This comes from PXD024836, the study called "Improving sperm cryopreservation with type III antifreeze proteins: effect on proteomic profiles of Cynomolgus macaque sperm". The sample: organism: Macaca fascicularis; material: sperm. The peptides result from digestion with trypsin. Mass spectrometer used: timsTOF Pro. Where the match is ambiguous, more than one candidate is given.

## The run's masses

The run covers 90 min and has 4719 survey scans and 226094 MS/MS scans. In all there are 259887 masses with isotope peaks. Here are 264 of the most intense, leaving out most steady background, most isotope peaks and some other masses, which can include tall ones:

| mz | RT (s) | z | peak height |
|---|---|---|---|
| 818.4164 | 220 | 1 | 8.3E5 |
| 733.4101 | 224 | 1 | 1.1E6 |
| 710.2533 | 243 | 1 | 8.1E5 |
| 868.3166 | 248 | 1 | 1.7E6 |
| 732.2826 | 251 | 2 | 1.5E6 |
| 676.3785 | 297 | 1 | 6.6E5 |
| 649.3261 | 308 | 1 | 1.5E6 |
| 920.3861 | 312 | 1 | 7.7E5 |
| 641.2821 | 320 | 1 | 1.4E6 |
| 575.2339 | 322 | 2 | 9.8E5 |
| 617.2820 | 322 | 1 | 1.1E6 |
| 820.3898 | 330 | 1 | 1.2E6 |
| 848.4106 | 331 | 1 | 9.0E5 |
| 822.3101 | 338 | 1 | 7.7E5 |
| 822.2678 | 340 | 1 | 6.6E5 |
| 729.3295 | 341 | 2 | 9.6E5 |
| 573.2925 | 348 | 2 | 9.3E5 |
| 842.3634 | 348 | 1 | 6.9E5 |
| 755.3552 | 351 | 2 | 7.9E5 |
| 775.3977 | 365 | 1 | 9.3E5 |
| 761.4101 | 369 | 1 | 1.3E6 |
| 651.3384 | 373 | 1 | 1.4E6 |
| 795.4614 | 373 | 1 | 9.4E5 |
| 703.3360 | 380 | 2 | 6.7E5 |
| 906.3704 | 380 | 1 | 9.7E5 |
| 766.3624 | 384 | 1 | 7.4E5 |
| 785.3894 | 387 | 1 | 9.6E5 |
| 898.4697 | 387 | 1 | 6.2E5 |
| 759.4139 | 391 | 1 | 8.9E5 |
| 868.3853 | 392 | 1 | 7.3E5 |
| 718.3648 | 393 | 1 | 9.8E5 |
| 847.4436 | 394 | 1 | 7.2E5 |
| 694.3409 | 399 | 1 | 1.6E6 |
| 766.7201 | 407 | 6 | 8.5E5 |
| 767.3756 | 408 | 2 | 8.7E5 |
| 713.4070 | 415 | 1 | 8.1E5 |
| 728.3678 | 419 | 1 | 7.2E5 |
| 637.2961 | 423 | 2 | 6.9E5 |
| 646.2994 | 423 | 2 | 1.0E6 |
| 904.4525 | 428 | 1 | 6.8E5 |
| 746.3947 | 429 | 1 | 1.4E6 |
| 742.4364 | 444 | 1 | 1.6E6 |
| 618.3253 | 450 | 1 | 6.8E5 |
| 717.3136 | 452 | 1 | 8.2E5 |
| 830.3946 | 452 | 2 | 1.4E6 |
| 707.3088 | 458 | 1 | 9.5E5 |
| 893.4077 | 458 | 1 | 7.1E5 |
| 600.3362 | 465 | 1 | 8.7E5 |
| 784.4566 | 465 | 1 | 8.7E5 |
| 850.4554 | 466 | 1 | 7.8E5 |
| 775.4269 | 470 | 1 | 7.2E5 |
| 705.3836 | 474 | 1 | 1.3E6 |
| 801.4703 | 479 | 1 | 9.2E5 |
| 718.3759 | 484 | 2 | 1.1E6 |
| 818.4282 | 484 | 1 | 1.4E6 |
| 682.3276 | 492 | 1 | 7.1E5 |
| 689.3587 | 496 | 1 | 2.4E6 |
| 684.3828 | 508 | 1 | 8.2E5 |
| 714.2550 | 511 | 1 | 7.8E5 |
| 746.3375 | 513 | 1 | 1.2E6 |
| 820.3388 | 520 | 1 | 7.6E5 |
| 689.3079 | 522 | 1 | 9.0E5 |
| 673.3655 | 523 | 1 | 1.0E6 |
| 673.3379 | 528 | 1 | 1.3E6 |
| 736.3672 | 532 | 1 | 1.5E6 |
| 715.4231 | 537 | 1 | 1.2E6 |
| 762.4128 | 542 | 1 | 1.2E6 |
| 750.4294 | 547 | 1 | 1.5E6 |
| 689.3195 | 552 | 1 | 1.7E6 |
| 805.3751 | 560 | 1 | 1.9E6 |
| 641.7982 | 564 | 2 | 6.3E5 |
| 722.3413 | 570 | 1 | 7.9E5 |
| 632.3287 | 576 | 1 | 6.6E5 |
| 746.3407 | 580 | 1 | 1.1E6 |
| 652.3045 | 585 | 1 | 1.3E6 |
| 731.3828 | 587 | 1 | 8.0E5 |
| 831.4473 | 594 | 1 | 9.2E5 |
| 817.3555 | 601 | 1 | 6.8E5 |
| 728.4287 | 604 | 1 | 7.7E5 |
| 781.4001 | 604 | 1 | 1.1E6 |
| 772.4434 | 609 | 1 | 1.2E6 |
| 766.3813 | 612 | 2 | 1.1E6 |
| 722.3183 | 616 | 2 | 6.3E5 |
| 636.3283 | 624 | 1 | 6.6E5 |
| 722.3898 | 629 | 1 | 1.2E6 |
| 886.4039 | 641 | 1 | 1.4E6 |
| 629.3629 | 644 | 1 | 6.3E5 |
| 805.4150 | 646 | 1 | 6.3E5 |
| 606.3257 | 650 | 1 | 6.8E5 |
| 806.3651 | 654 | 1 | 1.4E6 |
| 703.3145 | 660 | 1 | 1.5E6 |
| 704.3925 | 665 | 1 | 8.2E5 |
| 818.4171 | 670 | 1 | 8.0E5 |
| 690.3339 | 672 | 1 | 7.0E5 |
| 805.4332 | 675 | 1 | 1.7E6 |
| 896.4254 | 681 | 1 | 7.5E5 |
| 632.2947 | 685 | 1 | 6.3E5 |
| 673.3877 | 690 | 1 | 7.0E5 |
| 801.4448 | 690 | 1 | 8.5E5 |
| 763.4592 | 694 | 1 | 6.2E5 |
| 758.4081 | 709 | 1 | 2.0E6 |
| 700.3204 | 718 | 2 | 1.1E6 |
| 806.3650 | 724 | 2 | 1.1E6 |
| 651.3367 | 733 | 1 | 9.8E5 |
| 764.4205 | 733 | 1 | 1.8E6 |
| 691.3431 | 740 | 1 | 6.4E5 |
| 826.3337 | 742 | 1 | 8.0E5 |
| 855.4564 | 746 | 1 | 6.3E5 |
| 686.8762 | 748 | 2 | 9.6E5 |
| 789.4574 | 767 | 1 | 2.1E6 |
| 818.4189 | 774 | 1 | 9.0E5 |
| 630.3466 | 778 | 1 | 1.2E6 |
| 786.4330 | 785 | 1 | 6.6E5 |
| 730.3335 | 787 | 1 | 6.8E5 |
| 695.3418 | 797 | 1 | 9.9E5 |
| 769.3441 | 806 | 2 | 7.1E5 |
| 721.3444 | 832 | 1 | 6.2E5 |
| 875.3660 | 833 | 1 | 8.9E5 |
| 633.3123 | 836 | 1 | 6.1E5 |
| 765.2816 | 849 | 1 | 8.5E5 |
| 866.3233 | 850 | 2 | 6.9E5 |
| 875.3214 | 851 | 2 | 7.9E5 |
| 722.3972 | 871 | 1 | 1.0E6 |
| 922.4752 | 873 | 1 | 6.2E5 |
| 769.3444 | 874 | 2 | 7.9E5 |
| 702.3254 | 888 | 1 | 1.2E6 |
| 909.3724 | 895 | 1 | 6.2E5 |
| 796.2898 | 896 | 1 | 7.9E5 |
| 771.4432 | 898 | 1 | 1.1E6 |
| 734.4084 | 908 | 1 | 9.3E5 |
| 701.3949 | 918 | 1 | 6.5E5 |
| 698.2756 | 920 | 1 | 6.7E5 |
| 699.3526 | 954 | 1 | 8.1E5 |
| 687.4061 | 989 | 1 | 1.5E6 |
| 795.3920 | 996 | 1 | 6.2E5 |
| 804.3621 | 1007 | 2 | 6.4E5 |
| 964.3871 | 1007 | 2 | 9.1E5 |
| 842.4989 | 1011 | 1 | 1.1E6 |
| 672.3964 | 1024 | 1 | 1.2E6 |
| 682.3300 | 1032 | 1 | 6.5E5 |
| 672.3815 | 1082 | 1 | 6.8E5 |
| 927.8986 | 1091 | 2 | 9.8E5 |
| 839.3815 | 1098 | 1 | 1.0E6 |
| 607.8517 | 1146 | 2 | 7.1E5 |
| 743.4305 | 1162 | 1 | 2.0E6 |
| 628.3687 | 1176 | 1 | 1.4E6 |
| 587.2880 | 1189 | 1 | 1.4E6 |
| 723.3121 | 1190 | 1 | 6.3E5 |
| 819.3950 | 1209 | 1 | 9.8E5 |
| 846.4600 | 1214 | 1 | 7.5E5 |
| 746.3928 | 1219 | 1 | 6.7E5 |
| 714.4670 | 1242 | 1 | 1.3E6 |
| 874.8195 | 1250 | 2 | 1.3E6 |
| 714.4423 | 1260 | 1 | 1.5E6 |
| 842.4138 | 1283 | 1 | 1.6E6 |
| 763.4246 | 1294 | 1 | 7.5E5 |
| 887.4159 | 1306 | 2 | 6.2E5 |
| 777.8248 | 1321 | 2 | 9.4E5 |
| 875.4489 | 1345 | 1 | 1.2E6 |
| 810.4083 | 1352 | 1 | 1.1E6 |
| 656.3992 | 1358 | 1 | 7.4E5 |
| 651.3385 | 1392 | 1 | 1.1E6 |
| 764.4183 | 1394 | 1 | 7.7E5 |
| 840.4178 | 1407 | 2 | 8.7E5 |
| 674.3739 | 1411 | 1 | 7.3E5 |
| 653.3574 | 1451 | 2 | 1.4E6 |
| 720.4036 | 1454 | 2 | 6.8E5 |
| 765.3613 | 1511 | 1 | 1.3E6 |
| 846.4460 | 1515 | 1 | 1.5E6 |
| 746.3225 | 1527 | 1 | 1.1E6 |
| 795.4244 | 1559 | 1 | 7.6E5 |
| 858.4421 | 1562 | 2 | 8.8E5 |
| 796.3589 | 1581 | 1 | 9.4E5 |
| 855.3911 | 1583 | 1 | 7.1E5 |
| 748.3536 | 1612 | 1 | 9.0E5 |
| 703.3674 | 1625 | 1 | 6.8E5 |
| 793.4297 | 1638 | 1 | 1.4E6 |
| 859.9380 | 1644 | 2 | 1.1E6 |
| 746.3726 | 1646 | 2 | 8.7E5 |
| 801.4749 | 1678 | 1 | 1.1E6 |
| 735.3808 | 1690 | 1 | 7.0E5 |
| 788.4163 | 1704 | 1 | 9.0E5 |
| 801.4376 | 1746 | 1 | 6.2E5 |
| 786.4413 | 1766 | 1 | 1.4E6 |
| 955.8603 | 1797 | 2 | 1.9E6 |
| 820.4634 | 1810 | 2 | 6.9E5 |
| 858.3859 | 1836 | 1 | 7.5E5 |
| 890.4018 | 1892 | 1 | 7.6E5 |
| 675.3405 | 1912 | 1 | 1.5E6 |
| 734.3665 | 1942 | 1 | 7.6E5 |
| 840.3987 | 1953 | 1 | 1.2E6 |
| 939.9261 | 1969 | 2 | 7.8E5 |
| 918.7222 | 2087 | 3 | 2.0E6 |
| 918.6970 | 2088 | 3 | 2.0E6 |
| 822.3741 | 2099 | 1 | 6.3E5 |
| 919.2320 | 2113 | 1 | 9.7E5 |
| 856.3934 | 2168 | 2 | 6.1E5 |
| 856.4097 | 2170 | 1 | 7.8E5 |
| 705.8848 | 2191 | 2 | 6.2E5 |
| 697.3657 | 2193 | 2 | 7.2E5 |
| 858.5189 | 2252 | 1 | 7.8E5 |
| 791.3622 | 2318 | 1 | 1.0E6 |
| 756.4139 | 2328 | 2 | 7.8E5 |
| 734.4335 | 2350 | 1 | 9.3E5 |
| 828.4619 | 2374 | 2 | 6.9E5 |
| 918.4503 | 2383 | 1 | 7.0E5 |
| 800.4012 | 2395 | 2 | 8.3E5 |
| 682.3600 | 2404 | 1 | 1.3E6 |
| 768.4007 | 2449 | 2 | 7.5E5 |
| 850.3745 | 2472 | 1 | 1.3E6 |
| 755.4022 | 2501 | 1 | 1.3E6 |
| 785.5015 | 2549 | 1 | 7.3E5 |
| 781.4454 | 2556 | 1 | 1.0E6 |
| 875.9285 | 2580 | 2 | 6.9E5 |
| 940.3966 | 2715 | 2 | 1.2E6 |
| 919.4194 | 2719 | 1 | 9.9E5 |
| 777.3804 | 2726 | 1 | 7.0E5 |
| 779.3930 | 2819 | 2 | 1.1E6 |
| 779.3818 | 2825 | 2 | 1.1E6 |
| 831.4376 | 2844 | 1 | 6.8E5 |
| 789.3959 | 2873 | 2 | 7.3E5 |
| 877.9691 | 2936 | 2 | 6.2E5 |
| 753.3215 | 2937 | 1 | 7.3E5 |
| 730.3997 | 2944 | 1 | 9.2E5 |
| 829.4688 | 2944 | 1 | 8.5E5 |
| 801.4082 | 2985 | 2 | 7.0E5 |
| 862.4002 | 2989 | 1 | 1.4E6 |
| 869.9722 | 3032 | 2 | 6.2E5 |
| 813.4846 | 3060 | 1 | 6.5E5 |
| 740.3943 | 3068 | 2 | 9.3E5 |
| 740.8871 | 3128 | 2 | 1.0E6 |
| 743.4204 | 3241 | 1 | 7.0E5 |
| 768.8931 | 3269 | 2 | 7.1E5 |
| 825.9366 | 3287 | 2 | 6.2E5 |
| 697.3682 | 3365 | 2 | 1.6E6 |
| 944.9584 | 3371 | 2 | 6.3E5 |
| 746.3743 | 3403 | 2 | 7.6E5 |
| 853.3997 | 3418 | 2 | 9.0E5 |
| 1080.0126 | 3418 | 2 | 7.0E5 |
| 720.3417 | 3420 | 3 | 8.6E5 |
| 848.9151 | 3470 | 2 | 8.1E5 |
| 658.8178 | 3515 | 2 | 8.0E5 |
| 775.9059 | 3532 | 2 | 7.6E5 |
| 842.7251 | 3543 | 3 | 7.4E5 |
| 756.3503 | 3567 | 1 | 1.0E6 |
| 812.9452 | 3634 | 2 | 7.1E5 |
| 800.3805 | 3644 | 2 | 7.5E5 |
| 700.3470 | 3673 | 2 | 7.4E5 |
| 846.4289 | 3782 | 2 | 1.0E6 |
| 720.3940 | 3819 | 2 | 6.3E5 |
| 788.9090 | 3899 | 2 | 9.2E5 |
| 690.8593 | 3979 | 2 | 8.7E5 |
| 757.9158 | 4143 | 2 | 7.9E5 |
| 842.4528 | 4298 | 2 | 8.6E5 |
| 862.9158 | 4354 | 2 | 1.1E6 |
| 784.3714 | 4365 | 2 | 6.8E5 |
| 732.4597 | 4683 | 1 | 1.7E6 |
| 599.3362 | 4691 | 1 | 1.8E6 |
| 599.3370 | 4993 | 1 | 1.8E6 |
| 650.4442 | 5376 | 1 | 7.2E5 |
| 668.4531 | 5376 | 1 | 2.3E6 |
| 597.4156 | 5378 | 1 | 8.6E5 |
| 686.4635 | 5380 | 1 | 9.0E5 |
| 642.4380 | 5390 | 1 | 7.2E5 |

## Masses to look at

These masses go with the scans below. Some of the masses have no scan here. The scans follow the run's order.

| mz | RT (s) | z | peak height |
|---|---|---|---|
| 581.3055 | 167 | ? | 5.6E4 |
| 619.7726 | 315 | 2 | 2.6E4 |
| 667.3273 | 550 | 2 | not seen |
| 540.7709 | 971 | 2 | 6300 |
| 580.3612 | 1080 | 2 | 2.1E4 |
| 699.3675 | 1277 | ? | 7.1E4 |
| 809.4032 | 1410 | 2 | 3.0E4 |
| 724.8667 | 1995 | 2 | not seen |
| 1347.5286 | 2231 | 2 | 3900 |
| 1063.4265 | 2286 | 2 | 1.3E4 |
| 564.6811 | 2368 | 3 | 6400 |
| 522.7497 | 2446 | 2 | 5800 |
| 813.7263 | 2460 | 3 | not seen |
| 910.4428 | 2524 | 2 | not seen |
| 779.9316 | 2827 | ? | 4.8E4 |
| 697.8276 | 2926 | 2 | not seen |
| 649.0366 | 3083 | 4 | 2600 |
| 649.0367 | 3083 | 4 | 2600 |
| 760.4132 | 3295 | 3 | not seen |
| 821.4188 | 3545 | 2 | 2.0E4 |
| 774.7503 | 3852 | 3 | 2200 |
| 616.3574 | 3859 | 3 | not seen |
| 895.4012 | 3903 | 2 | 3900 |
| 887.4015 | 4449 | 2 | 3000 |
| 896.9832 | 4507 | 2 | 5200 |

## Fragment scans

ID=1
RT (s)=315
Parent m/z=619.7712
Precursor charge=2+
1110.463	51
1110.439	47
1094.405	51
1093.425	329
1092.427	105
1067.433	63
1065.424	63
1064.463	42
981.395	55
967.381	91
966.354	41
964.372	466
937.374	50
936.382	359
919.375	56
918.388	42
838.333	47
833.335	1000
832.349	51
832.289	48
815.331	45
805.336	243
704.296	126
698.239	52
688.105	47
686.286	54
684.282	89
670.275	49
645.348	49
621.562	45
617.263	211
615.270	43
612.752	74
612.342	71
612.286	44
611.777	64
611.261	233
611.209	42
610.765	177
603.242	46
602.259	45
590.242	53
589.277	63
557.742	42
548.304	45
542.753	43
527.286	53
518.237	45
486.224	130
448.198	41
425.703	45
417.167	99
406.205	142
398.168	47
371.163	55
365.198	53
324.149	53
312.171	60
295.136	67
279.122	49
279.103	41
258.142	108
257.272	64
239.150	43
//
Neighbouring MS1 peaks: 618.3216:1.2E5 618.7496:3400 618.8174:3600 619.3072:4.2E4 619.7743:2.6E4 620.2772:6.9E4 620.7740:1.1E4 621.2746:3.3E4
Possible sequences:
- AREEMSEMQK	0.99
Marked peaks:
ion	m/z
y3	406.205
b4	486.224
b5	617.263
b6	704.296
b7	833.335
b7++	417.167
b8	964.372
b9	1092.427
y2-NH3	258.142
b6-H2O	686.286
b7-H2O	815.331
a7	805.336
a8	936.382
p-H2O++	610.765
p-NH3++	611.261

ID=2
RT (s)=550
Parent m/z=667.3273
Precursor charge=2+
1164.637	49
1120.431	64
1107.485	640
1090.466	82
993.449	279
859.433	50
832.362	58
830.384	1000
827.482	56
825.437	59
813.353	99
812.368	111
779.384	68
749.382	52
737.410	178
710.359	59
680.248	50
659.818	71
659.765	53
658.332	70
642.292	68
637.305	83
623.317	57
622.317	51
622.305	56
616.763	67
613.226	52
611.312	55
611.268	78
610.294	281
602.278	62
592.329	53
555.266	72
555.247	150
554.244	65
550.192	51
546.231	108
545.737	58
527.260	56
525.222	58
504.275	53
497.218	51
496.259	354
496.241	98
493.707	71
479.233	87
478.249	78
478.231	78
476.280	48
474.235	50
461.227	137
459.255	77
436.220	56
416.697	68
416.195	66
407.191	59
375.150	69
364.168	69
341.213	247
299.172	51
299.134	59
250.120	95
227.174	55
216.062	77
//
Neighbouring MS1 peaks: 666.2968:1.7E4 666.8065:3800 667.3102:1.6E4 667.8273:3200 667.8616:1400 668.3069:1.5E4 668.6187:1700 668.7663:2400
Possible sequences:
- LINYYGNPHSR	0.99
Marked peaks:
ion	m/z
y4	496.259
y5	610.294
y7	830.384
y8	993.449
y8++	497.218
y9	1107.485
y9++	554.244
b2	227.174
b3	341.213
b4	504.275
y4-H2O	478.249
y4-NH3	479.233
y7-H2O	812.368
y7-NH3	813.353
y7-NH3++	407.191
y9-NH3	1090.466
y9-NH3++	545.737
y10-NH3++	602.278
a4	476.280
p-H2O++	658.332

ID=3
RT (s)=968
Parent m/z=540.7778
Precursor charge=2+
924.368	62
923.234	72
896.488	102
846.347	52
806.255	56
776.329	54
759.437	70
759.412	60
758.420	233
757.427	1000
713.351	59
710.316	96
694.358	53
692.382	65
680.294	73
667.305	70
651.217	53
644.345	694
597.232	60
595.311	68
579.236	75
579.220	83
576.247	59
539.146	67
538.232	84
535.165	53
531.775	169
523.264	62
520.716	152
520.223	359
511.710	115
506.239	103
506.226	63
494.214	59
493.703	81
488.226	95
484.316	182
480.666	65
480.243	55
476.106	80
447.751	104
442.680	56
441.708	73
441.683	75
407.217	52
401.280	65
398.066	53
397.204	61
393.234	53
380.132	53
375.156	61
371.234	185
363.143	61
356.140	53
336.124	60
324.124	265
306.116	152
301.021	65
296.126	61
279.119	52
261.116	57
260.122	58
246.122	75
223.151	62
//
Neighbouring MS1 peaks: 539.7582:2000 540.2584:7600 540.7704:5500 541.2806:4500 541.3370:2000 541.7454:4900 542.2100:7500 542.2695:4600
Possible sequences:
- EGHLC[Carbamidomethyl]LPVR	0.99
Marked peaks:
ion	m/z
y3	371.234
y4	484.316
y5	644.345
y6	757.427
y7++	447.751
b3	324.124
b5	597.232
b6	710.316
b3-H2O	306.116
b5-H2O	579.220
a3	296.126
p-H2O++	531.775

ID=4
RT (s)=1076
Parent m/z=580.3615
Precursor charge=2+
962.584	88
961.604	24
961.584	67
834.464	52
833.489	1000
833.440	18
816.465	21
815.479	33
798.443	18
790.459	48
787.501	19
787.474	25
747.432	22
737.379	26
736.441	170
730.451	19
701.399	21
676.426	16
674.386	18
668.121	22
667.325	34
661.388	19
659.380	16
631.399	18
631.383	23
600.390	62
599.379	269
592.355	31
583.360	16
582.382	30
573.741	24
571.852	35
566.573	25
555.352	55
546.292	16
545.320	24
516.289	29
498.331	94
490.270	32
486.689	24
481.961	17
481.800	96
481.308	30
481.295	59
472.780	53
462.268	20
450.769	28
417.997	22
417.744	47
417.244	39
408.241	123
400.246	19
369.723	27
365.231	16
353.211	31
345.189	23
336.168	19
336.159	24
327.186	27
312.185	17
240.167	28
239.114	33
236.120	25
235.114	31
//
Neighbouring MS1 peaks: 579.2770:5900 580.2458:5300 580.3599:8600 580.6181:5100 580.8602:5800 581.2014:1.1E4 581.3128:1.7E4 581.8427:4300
Possible sequences:
- VVKPHTPLIR	0.99
Marked peaks:
ion	m/z
y4	498.331
y5	599.379
y6	736.441
y7	833.489
y7++	417.244
y8	961.584
y8++	481.295
y4-NH3	481.308
y7-H2O	815.479
y7-NH3	816.465
y7-H2O++	408.241
y8-NH3++	472.780
p-NH3++	571.852
int. PH	235.114
int. PHTPLI	659.380

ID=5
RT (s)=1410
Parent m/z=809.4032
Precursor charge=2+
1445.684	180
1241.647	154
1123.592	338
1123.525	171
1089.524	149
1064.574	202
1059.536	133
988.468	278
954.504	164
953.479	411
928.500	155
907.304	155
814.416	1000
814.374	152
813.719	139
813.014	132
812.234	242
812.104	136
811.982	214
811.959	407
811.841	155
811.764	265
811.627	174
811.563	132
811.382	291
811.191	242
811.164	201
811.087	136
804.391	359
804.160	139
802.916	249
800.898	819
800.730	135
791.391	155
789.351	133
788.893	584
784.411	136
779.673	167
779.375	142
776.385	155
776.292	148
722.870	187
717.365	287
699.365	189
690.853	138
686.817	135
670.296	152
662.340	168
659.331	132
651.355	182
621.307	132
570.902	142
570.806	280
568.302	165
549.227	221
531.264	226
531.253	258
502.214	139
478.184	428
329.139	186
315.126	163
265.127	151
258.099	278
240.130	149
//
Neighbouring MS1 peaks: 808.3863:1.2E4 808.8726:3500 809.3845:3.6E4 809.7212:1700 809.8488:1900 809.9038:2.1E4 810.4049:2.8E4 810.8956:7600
Possible sequences:
- YGQEAVRPSVGPMAR	0.99
Marked peaks:
ion	m/z
y5	531.264
y7	717.365
y8	814.416
y11++	570.806
y13++	699.365
b4	478.184
b5	549.227
b7	804.391
b9	988.468
b12++	621.307
b13++	686.817
y9-NH3	953.479
y11-NH3	1123.592
y13-NH3++	690.853
p-NH3++	800.898
int. GQE	315.126
int. QEA	329.139

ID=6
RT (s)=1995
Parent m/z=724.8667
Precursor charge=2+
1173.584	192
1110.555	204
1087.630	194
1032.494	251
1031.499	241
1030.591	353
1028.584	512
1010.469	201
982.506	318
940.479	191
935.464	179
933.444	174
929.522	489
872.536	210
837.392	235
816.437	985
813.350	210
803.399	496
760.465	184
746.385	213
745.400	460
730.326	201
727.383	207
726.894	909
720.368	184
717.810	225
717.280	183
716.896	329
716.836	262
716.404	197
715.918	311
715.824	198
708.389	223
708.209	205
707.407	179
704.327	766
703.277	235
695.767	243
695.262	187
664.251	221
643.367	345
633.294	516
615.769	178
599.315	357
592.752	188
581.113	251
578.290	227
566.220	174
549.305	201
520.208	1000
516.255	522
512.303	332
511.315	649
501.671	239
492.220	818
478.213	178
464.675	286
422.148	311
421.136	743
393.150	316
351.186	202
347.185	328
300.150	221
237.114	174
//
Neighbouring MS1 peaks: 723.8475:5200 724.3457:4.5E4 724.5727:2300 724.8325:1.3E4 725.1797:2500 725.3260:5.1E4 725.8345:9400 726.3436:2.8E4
Possible sequences:
- [Gln->pyro-Glu]-QDGHVLAVEVAAEK	0.99
Marked peaks:
ion	m/z
y3	347.185
y7	745.400
y8	816.437
y9	929.522
y10	1028.584
b4	421.136
b5	520.208
b6	633.294
b7	704.327
b8	803.399
b10	1031.499
b10++	516.255
b12	1173.584
y7-H2O	727.383
b12-H2O++	578.290
a4	393.150
int. AVE	300.150
b10 iso1	1032.494

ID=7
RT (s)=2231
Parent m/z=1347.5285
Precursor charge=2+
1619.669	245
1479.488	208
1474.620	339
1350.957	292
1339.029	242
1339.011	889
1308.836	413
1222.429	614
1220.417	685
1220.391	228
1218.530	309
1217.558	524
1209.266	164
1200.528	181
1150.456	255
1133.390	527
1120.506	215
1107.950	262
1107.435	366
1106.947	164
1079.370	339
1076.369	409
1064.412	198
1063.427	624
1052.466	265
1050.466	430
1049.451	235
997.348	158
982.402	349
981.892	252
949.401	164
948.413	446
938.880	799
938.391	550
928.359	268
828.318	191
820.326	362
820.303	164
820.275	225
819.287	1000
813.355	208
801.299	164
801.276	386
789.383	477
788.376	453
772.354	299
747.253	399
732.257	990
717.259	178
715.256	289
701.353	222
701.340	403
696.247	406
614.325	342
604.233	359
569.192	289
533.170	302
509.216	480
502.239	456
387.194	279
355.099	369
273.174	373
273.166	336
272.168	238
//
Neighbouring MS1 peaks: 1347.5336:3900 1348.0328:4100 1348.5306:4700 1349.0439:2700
Possible sequences:
- C[Pyro-carbamidomethyl]PPGSSYSPC[Carbamidomethyl]GSPC[Carbamidomethyl]PATC[Carbamidomethyl]SSLNDPR	0.70
Marked peaks:
ion	m/z
y2	272.168
y3	387.194
y5	614.325
y6	701.353
y7	788.376
y8	948.413
y9	1049.451
y10	1120.506
y11	1217.558
y13	1474.620
y17++	938.391
y18++	981.892
y19++	1063.427
y20++	1106.947
y21++	1150.456
b6	569.192
b7	732.257
b8	819.287
b10	1076.369
b11	1133.390
b12	1220.417
y11-NH3	1200.528
b8-H2O	801.276
p-NH3++	1339.029
int. PATC[Carbamidomethyl]SS	604.233
y18++ iso1	982.402

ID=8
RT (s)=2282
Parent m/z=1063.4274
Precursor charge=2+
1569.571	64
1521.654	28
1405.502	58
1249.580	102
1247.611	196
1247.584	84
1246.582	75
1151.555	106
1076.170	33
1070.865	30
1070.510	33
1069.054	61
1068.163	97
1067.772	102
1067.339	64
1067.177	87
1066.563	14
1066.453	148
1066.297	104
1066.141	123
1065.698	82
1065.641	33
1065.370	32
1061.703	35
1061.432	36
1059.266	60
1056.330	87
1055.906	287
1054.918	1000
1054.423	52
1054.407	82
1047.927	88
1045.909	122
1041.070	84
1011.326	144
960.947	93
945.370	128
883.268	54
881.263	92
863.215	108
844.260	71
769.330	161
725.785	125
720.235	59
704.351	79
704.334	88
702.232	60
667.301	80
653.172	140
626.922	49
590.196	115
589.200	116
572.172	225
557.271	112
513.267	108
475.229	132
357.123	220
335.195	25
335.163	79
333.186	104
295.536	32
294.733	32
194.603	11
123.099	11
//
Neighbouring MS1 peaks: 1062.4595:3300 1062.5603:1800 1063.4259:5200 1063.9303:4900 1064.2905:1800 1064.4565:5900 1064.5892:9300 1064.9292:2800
Possible sequences:
- QGC[Carbamidomethyl]ENMC[Carbamidomethyl]PSMNLFSHGTR	0.80
Marked peaks:
ion	m/z
y3	333.186
y5	557.271
y6	704.334
y11	1246.582
y13++	769.330
b5	589.200
b6	720.235
b13	1569.571
b5-NH3	572.172
b6-H2O	702.232
b12-NH3	1405.502
p-H2O++	1054.423
p-NH3++	1054.918
y11 iso1	1247.584

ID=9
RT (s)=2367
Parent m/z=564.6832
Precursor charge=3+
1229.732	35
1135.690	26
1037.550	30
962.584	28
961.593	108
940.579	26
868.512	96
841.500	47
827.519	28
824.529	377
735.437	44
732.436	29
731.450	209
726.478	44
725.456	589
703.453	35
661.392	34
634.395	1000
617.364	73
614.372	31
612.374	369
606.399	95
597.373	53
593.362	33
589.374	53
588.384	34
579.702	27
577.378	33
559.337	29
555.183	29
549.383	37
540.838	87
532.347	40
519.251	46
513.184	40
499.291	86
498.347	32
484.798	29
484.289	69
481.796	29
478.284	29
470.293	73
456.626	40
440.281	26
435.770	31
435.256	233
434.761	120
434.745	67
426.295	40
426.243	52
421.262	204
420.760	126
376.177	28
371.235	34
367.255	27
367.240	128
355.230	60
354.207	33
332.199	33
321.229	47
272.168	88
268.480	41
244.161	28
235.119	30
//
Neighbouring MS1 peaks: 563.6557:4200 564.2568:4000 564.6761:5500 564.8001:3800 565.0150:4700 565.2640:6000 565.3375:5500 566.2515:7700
Possible sequences:
- RPLPLGPHVLLQVPR	0.99
Marked peaks:
ion	m/z
y2	272.168
y3	371.235
y4	499.291
y5	612.374
y6	725.456
y7	824.529
y8	961.593
b3	367.240
b5	577.378
b6	634.395
b7	731.450
b8	868.512
b8++	434.761
b9++	484.289
b10++	540.838
b11++	597.373
b12++	661.392
y3-NH3	354.207
b6-NH3	617.364
b8-NH3++	426.243
a5	549.383
a6	606.399
a7	703.453
int. LLQ	355.230

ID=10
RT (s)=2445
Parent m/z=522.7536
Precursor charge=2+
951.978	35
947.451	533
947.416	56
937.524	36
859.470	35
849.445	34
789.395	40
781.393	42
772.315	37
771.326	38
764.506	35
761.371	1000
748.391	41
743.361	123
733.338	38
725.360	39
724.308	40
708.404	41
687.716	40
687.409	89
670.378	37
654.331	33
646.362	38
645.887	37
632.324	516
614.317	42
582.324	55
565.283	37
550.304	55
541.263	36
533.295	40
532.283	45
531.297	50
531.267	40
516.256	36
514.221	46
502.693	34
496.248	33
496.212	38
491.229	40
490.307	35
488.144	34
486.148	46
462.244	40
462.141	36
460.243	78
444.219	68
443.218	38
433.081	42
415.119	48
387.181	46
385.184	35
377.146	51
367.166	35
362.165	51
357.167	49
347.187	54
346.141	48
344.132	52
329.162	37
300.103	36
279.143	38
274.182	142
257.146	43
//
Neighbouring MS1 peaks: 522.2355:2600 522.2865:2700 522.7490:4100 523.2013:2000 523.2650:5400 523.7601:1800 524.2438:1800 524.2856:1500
Possible sequences:
- PWETAADVR	0.99
Marked peaks:
ion	m/z
y2	274.182
y4	460.243
y5	531.297
y6	632.324
y7	761.371
y8	947.451
b4	514.221
b7	771.326
y4-NH3	443.218
y5-H2O++	257.146
y6-H2O	614.317
y7-H2O	743.361
b4-H2O	496.212
a3	385.184

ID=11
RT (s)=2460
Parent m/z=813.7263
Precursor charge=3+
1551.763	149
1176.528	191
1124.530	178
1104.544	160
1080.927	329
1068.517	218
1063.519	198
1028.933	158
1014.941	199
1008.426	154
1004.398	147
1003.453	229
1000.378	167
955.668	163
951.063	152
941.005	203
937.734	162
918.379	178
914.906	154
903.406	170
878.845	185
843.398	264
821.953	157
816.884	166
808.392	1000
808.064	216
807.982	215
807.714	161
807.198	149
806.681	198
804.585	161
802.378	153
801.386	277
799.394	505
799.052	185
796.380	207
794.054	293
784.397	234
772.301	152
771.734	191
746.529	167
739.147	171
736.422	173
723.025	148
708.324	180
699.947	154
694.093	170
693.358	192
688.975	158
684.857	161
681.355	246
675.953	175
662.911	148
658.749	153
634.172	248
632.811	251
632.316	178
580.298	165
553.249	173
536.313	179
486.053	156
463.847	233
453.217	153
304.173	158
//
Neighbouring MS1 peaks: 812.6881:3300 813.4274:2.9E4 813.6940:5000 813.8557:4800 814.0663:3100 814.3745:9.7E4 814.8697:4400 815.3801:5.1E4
Possible sequences: not identified

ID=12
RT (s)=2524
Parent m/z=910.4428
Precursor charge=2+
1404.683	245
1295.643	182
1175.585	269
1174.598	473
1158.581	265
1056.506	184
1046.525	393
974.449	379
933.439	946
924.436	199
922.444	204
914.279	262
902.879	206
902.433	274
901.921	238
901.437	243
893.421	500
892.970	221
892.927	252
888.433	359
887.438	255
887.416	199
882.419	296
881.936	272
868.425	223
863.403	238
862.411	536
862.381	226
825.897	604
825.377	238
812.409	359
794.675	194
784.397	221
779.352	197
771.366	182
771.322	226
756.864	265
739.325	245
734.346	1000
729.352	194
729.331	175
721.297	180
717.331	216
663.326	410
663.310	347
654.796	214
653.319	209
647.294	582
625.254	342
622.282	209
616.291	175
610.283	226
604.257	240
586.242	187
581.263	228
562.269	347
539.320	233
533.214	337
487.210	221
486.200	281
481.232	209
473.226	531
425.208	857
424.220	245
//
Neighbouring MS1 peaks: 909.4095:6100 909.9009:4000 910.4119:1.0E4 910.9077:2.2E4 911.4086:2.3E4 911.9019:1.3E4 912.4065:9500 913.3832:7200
Possible sequences:
- GLTGSTEQIAQATHSYR	0.99
Marked peaks:
ion	m/z
y3	425.208
y4	562.269
y5	663.326
y6	734.346
y7	862.411
y8	933.439
y9	1046.525
y10	1174.598
y12	1404.683
y15++	825.377
y16++	881.936
b9	887.438
y6-NH3	717.331
p-H2O++	901.437
p-NH3++	901.921

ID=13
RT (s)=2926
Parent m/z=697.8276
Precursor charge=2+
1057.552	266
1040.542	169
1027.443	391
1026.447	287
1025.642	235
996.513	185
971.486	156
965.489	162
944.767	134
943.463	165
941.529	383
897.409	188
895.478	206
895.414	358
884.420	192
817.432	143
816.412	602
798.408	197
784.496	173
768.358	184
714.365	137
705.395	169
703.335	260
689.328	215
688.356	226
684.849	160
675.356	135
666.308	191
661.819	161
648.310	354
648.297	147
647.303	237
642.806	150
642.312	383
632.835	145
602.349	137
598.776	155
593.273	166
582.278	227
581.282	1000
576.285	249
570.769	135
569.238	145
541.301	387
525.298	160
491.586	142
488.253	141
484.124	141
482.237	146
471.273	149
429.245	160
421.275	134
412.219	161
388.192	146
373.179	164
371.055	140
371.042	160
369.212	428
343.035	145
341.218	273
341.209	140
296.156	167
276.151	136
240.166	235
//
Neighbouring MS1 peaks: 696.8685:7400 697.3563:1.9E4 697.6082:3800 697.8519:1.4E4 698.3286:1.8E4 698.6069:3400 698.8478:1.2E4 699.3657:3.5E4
Possible sequences:
- TPGIMQFTNEEK	0.55
Marked peaks:
ion	m/z
y2	276.151
y7	895.414
y8	1026.447
y10++	598.776
y11++	647.303
b4	369.212
b5-H2O	482.237
a4	341.218
p-NH3++	689.328

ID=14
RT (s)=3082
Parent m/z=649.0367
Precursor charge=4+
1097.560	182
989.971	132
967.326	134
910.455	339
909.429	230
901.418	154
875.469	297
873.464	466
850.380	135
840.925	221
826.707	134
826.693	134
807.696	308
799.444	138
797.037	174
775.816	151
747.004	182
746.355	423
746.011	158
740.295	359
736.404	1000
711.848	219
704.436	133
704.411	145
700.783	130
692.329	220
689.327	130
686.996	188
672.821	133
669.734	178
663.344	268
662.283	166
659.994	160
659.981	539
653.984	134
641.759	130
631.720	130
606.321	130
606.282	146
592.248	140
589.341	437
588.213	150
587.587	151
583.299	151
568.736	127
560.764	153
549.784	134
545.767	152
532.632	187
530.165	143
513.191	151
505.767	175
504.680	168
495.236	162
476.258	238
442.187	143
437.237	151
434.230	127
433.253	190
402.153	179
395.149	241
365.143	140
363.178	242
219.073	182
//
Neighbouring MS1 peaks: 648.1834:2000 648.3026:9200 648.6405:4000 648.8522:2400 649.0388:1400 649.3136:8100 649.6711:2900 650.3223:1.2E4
Possible sequences:
- N[Deamidated]GADC[Carbamidomethyl]PC[Carbamidomethyl]HQLDNLSHHFLIMGR	0.75
- NGADC[Carbamidomethyl]PC[Carbamidomethyl]HQLDN[Deamidated]LSHHFLIMGR	0.10
The doubt is over which residue is modified.
Marked peaks under the best match:
ion	m/z
y3	363.178
y4	476.258
y5	589.341
y6	736.404
y7	873.464
y7++	437.237
y8++	505.767
y9	1097.560
y14++	840.925
y16+++	659.981
y17+++	692.329
y20+++	807.696
y21+++	826.707
y12-NH3++	711.848

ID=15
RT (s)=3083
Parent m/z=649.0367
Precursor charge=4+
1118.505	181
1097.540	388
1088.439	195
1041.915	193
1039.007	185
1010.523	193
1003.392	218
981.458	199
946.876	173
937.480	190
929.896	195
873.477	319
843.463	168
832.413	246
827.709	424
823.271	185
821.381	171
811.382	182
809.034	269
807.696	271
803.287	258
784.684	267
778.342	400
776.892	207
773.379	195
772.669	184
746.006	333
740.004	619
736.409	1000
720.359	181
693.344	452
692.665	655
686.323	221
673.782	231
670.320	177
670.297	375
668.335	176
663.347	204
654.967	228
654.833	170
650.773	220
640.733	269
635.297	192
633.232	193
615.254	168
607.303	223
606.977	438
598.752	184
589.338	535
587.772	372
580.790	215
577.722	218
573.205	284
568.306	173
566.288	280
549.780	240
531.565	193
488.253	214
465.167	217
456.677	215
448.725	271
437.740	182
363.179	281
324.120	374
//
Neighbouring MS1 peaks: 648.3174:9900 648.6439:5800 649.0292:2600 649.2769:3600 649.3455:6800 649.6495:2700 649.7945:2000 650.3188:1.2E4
Possible sequences:
- N[Deamidated]GADC[Carbamidomethyl]PC[Carbamidomethyl]HQLDNLSHHFLIMGR	0.70
- NGADC[Carbamidomethyl]PC[Carbamidomethyl]HQ[Deamidated]LDNLSHHFLIMGR	0.10
The doubt is over which residue is modified.
Marked peaks under the best match:
ion	m/z
y3	363.179
y5	589.338
y6	736.409
y7	873.477
y8	1010.523
y9	1097.540
y12++	720.359
y13++	776.892
y20+++	807.696
b10++	577.722
y14-NH3++	832.413

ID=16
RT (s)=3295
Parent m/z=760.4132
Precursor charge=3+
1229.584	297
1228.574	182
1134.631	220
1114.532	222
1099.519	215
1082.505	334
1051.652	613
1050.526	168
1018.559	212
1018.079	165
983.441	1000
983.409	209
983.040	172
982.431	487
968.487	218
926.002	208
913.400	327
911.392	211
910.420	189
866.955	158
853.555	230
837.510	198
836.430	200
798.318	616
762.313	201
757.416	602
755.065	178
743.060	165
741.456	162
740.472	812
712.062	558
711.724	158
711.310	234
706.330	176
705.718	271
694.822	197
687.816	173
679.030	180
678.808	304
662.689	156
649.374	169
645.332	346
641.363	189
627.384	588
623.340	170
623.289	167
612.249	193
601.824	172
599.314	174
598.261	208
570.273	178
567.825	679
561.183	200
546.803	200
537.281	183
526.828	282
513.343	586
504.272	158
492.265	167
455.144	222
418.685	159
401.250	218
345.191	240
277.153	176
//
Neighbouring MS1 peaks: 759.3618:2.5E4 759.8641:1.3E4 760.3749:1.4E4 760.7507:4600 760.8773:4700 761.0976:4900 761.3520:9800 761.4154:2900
Possible sequences:
- FPALTNINENNPTLLNPIKR	0.90
Marked peaks:
ion	m/z
y4	513.343
y5	627.384
y6	740.472
y7	853.555
y9	1051.652
y16++	926.002
y18++	1018.079
b7	757.416
b10	1114.532
b11	1228.574
y15-NH3++	866.955

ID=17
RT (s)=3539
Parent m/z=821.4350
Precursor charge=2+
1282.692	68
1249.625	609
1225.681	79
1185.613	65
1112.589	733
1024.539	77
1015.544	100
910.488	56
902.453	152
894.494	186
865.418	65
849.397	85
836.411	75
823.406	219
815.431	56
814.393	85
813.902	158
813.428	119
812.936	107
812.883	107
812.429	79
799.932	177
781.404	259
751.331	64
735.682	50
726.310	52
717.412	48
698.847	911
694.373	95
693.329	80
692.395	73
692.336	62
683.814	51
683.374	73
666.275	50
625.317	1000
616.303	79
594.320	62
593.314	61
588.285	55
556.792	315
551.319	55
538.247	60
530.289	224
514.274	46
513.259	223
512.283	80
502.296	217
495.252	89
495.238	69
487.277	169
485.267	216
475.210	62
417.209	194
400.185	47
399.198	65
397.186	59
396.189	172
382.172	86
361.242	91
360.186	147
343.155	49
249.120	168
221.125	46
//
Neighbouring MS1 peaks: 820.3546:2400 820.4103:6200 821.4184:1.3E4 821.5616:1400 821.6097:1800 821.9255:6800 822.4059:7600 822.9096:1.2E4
Possible sequences:
- SK[Carbamyl]TGLPLSTYFSAVK	0.75
- [Carbamyl]-SKTGLPLSTYFSAVK	0.15
The doubt is over which residue is modified.
Marked peaks under the best match:
ion	m/z
y5	551.319
y7	815.431
y8	902.453
y9	1015.544
y10	1112.589
y10++	556.792
y11	1225.681
y12	1282.692
b3	360.186
b4	417.209
b5	530.289
b13++	698.847
y13-H2O++	683.374
b3-NH3	343.155
b4-H2O	399.198
b4-NH3	400.185
b5-H2O	512.283
b5-NH3	513.259
b9-H2O	910.488
a5	502.296
p-H2O++	812.429
p-NH3++	812.936

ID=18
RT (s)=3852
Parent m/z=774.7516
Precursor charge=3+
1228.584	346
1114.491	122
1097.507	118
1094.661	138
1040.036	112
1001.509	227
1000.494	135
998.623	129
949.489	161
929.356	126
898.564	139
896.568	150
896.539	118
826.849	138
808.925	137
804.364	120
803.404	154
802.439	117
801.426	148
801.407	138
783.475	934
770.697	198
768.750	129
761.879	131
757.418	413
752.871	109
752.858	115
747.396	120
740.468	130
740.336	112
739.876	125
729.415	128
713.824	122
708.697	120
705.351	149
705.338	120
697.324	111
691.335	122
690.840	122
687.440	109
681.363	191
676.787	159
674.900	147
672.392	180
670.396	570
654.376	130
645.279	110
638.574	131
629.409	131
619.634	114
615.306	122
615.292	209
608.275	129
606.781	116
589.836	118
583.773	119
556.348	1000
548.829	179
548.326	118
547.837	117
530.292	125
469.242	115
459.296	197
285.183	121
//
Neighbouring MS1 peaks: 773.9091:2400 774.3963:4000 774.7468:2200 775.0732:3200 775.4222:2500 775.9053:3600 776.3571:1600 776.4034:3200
Possible sequences:
- FPALTNINENNPTLLNPIK[Carbamyl]R	0.40
Marked peaks:
ion	m/z
y3	459.296
y4	556.348
y5	670.396
y6	783.475
y7	896.568
y9	1094.661
y9++	547.837
b5	530.292
b7	757.418
b9	1000.494
b11	1228.584
b10-NH3	1097.507
p-H2O+++	768.750

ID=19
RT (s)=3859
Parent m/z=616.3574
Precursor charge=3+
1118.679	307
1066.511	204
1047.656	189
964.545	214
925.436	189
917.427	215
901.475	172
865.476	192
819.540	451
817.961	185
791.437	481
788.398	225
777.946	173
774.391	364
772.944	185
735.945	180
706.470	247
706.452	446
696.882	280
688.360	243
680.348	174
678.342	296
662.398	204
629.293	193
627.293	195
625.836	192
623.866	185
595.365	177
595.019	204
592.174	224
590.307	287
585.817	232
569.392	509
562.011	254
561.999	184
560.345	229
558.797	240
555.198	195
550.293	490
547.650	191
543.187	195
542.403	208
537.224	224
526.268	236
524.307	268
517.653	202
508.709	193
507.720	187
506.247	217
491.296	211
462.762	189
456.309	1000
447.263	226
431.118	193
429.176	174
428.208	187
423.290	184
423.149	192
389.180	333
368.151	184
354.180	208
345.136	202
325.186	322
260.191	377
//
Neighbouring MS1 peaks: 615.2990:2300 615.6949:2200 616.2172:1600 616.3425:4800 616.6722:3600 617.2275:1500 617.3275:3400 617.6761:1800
Possible sequences:
- VLM[Oxidation]QLQADILHIPVIK	0.90
Marked peaks:
ion	m/z
y2	260.191
y4	456.309
y5	569.392
y6	706.470
y7	819.540
y9	1047.656
y10	1118.679
y11++	623.866
y14++	817.961
y13-NH3++	735.945
b9-CH4SO	964.545

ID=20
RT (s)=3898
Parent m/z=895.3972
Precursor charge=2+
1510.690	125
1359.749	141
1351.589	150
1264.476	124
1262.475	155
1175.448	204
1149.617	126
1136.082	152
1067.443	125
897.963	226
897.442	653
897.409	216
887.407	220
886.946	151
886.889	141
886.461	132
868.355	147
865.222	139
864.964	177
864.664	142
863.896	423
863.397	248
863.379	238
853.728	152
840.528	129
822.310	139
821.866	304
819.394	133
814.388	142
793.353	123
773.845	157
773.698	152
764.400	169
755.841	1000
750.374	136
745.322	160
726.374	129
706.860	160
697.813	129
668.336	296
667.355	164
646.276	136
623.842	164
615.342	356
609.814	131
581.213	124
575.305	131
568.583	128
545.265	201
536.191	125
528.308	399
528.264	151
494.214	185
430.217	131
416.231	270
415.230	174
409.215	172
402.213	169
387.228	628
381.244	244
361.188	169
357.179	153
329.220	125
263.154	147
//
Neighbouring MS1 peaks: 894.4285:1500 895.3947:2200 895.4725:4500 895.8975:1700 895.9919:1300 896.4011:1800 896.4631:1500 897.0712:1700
Possible sequences:
- FPGLISGC[Carbamidomethyl]TM[Oxidation]DWFSR	0.90
Marked peaks:
ion	m/z
y3	409.215
y9	1175.448
y10	1262.475
y14++	821.866
b4	415.230
b5	528.308
b6	615.342
y6-CH4SO	793.353
b8-H2O	814.388
p-CH4SO++	863.397
p-NH3++	886.889
p-CH4SO++ iso1	863.896

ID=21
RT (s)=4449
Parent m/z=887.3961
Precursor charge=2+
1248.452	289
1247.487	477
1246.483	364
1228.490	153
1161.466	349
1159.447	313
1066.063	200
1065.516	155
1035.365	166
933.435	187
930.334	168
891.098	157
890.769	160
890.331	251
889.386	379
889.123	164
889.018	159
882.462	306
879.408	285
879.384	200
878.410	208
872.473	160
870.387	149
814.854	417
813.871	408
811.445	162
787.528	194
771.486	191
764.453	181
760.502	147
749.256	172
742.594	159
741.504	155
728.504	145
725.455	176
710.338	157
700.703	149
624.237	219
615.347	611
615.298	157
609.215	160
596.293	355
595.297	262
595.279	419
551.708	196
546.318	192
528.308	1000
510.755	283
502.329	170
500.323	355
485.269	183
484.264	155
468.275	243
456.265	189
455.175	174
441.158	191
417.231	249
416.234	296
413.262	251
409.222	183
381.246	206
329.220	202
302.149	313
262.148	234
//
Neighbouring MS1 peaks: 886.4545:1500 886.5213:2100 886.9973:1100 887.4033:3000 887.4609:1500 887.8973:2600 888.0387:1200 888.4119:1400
Compared with scan 20, the neutral mass is about 16.00 Da lighter. Recurring here: scan 20's b5, b6 and y3. Shifted by that mass, divided by the ion's charge: scan 20's y9 to 1159.447, y10 to 1246.483, y14++ to 813.871.
Possible sequences:
- FPGLISGC[Carbamidomethyl]TMDWFSR	0.99
Marked peaks:
ion	m/z
y2	262.148
y3	409.222
y4	595.297
y5	710.338
y9	1159.447
y10	1246.483
y14++	813.871
b3	302.149
b5	528.308
b6	615.347
b9	933.435
y10-H2O	1228.490
a5	500.323
p-H2O++	878.410
int. PGLI	381.246
y10 iso1	1247.487

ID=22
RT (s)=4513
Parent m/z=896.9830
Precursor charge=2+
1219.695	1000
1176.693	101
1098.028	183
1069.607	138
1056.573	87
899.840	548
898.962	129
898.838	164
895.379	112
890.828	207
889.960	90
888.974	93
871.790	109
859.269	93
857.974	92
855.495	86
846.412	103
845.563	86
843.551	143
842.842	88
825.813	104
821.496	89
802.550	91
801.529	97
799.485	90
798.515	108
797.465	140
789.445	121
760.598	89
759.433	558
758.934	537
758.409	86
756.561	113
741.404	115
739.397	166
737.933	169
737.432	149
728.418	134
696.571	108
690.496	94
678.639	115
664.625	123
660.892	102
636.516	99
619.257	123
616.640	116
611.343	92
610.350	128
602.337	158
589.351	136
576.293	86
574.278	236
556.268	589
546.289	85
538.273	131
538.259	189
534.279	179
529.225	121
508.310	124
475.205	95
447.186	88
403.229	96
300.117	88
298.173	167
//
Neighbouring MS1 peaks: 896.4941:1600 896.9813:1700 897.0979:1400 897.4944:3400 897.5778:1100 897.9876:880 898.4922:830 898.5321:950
Possible sequences:
- EFPTVPLVKLGSSFTK[Carbamyl]	0.20
- EFPTVPLVK[Carbamyl]LGSSFTK	0.05
The doubt is over which residue is modified.
Marked peaks under the best match:
ion	m/z
y11	1219.695
y11++	610.350
y14++	758.934
b5	574.278
b5-H2O	556.268
a5	546.289
int. PTVPL	508.310
y14++ iso1	759.433

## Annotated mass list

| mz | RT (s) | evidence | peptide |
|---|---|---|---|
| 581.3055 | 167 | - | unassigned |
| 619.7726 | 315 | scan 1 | AREEMSEMQK |
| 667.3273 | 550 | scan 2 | LINYYGNPHSR |
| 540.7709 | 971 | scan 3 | EGHLC[Carbamidomethyl]LPVR |
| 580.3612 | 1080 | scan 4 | VVKPHTPLIR |
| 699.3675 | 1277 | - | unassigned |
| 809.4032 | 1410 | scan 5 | YGQEAVRPSVGPMAR |
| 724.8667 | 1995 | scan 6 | [Gln->pyro-Glu]-QDGHVLAVEVAAEK |
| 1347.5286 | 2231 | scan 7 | C[Pyro-carbamidomethyl]PPGSSYSPC[Carbamidomethyl]GSPC[Carbamidomethyl]PATC[Carbamidomethyl]SSLNDPR (uncertain) |
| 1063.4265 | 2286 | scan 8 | QGC[Carbamidomethyl]ENMC[Carbamidomethyl]PSMNLFSHGTR (uncertain) |
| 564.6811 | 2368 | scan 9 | RPLPLGPHVLLQVPR |
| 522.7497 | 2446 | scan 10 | PWETAADVR |
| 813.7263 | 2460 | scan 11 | unassigned |
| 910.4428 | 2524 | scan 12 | GLTGSTEQIAQATHSYR |
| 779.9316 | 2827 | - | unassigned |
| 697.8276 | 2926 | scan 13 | TPGIMQFTNEEK (uncertain) |
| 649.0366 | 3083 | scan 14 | N[Deamidated]GADC[Carbamidomethyl]PC[Carbamidomethyl]HQLDNLSHHFLIMGR (site uncertain) |
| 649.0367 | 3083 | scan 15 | N[Deamidated]GADC[Carbamidomethyl]PC[Carbamidomethyl]HQLDNLSHHFLIMGR (uncertain) |
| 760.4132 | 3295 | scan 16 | FPALTNINENNPTLLNPIKR |
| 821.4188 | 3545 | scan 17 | SK[Carbamyl]TGLPLSTYFSAVK (site uncertain) |
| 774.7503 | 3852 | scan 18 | FPALTNINENNPTLLNPIK[Carbamyl]R (only a guess) |
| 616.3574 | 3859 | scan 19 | VLM[Oxidation]QLQADILHIPVIK |
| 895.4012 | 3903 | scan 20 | FPGLISGC[Carbamidomethyl]TM[Oxidation]DWFSR |
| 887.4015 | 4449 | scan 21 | FPGLISGC[Carbamidomethyl]TMDWFSR |
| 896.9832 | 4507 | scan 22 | EFPTVPLVKLGSSFTK[Carbamyl] (only a guess) |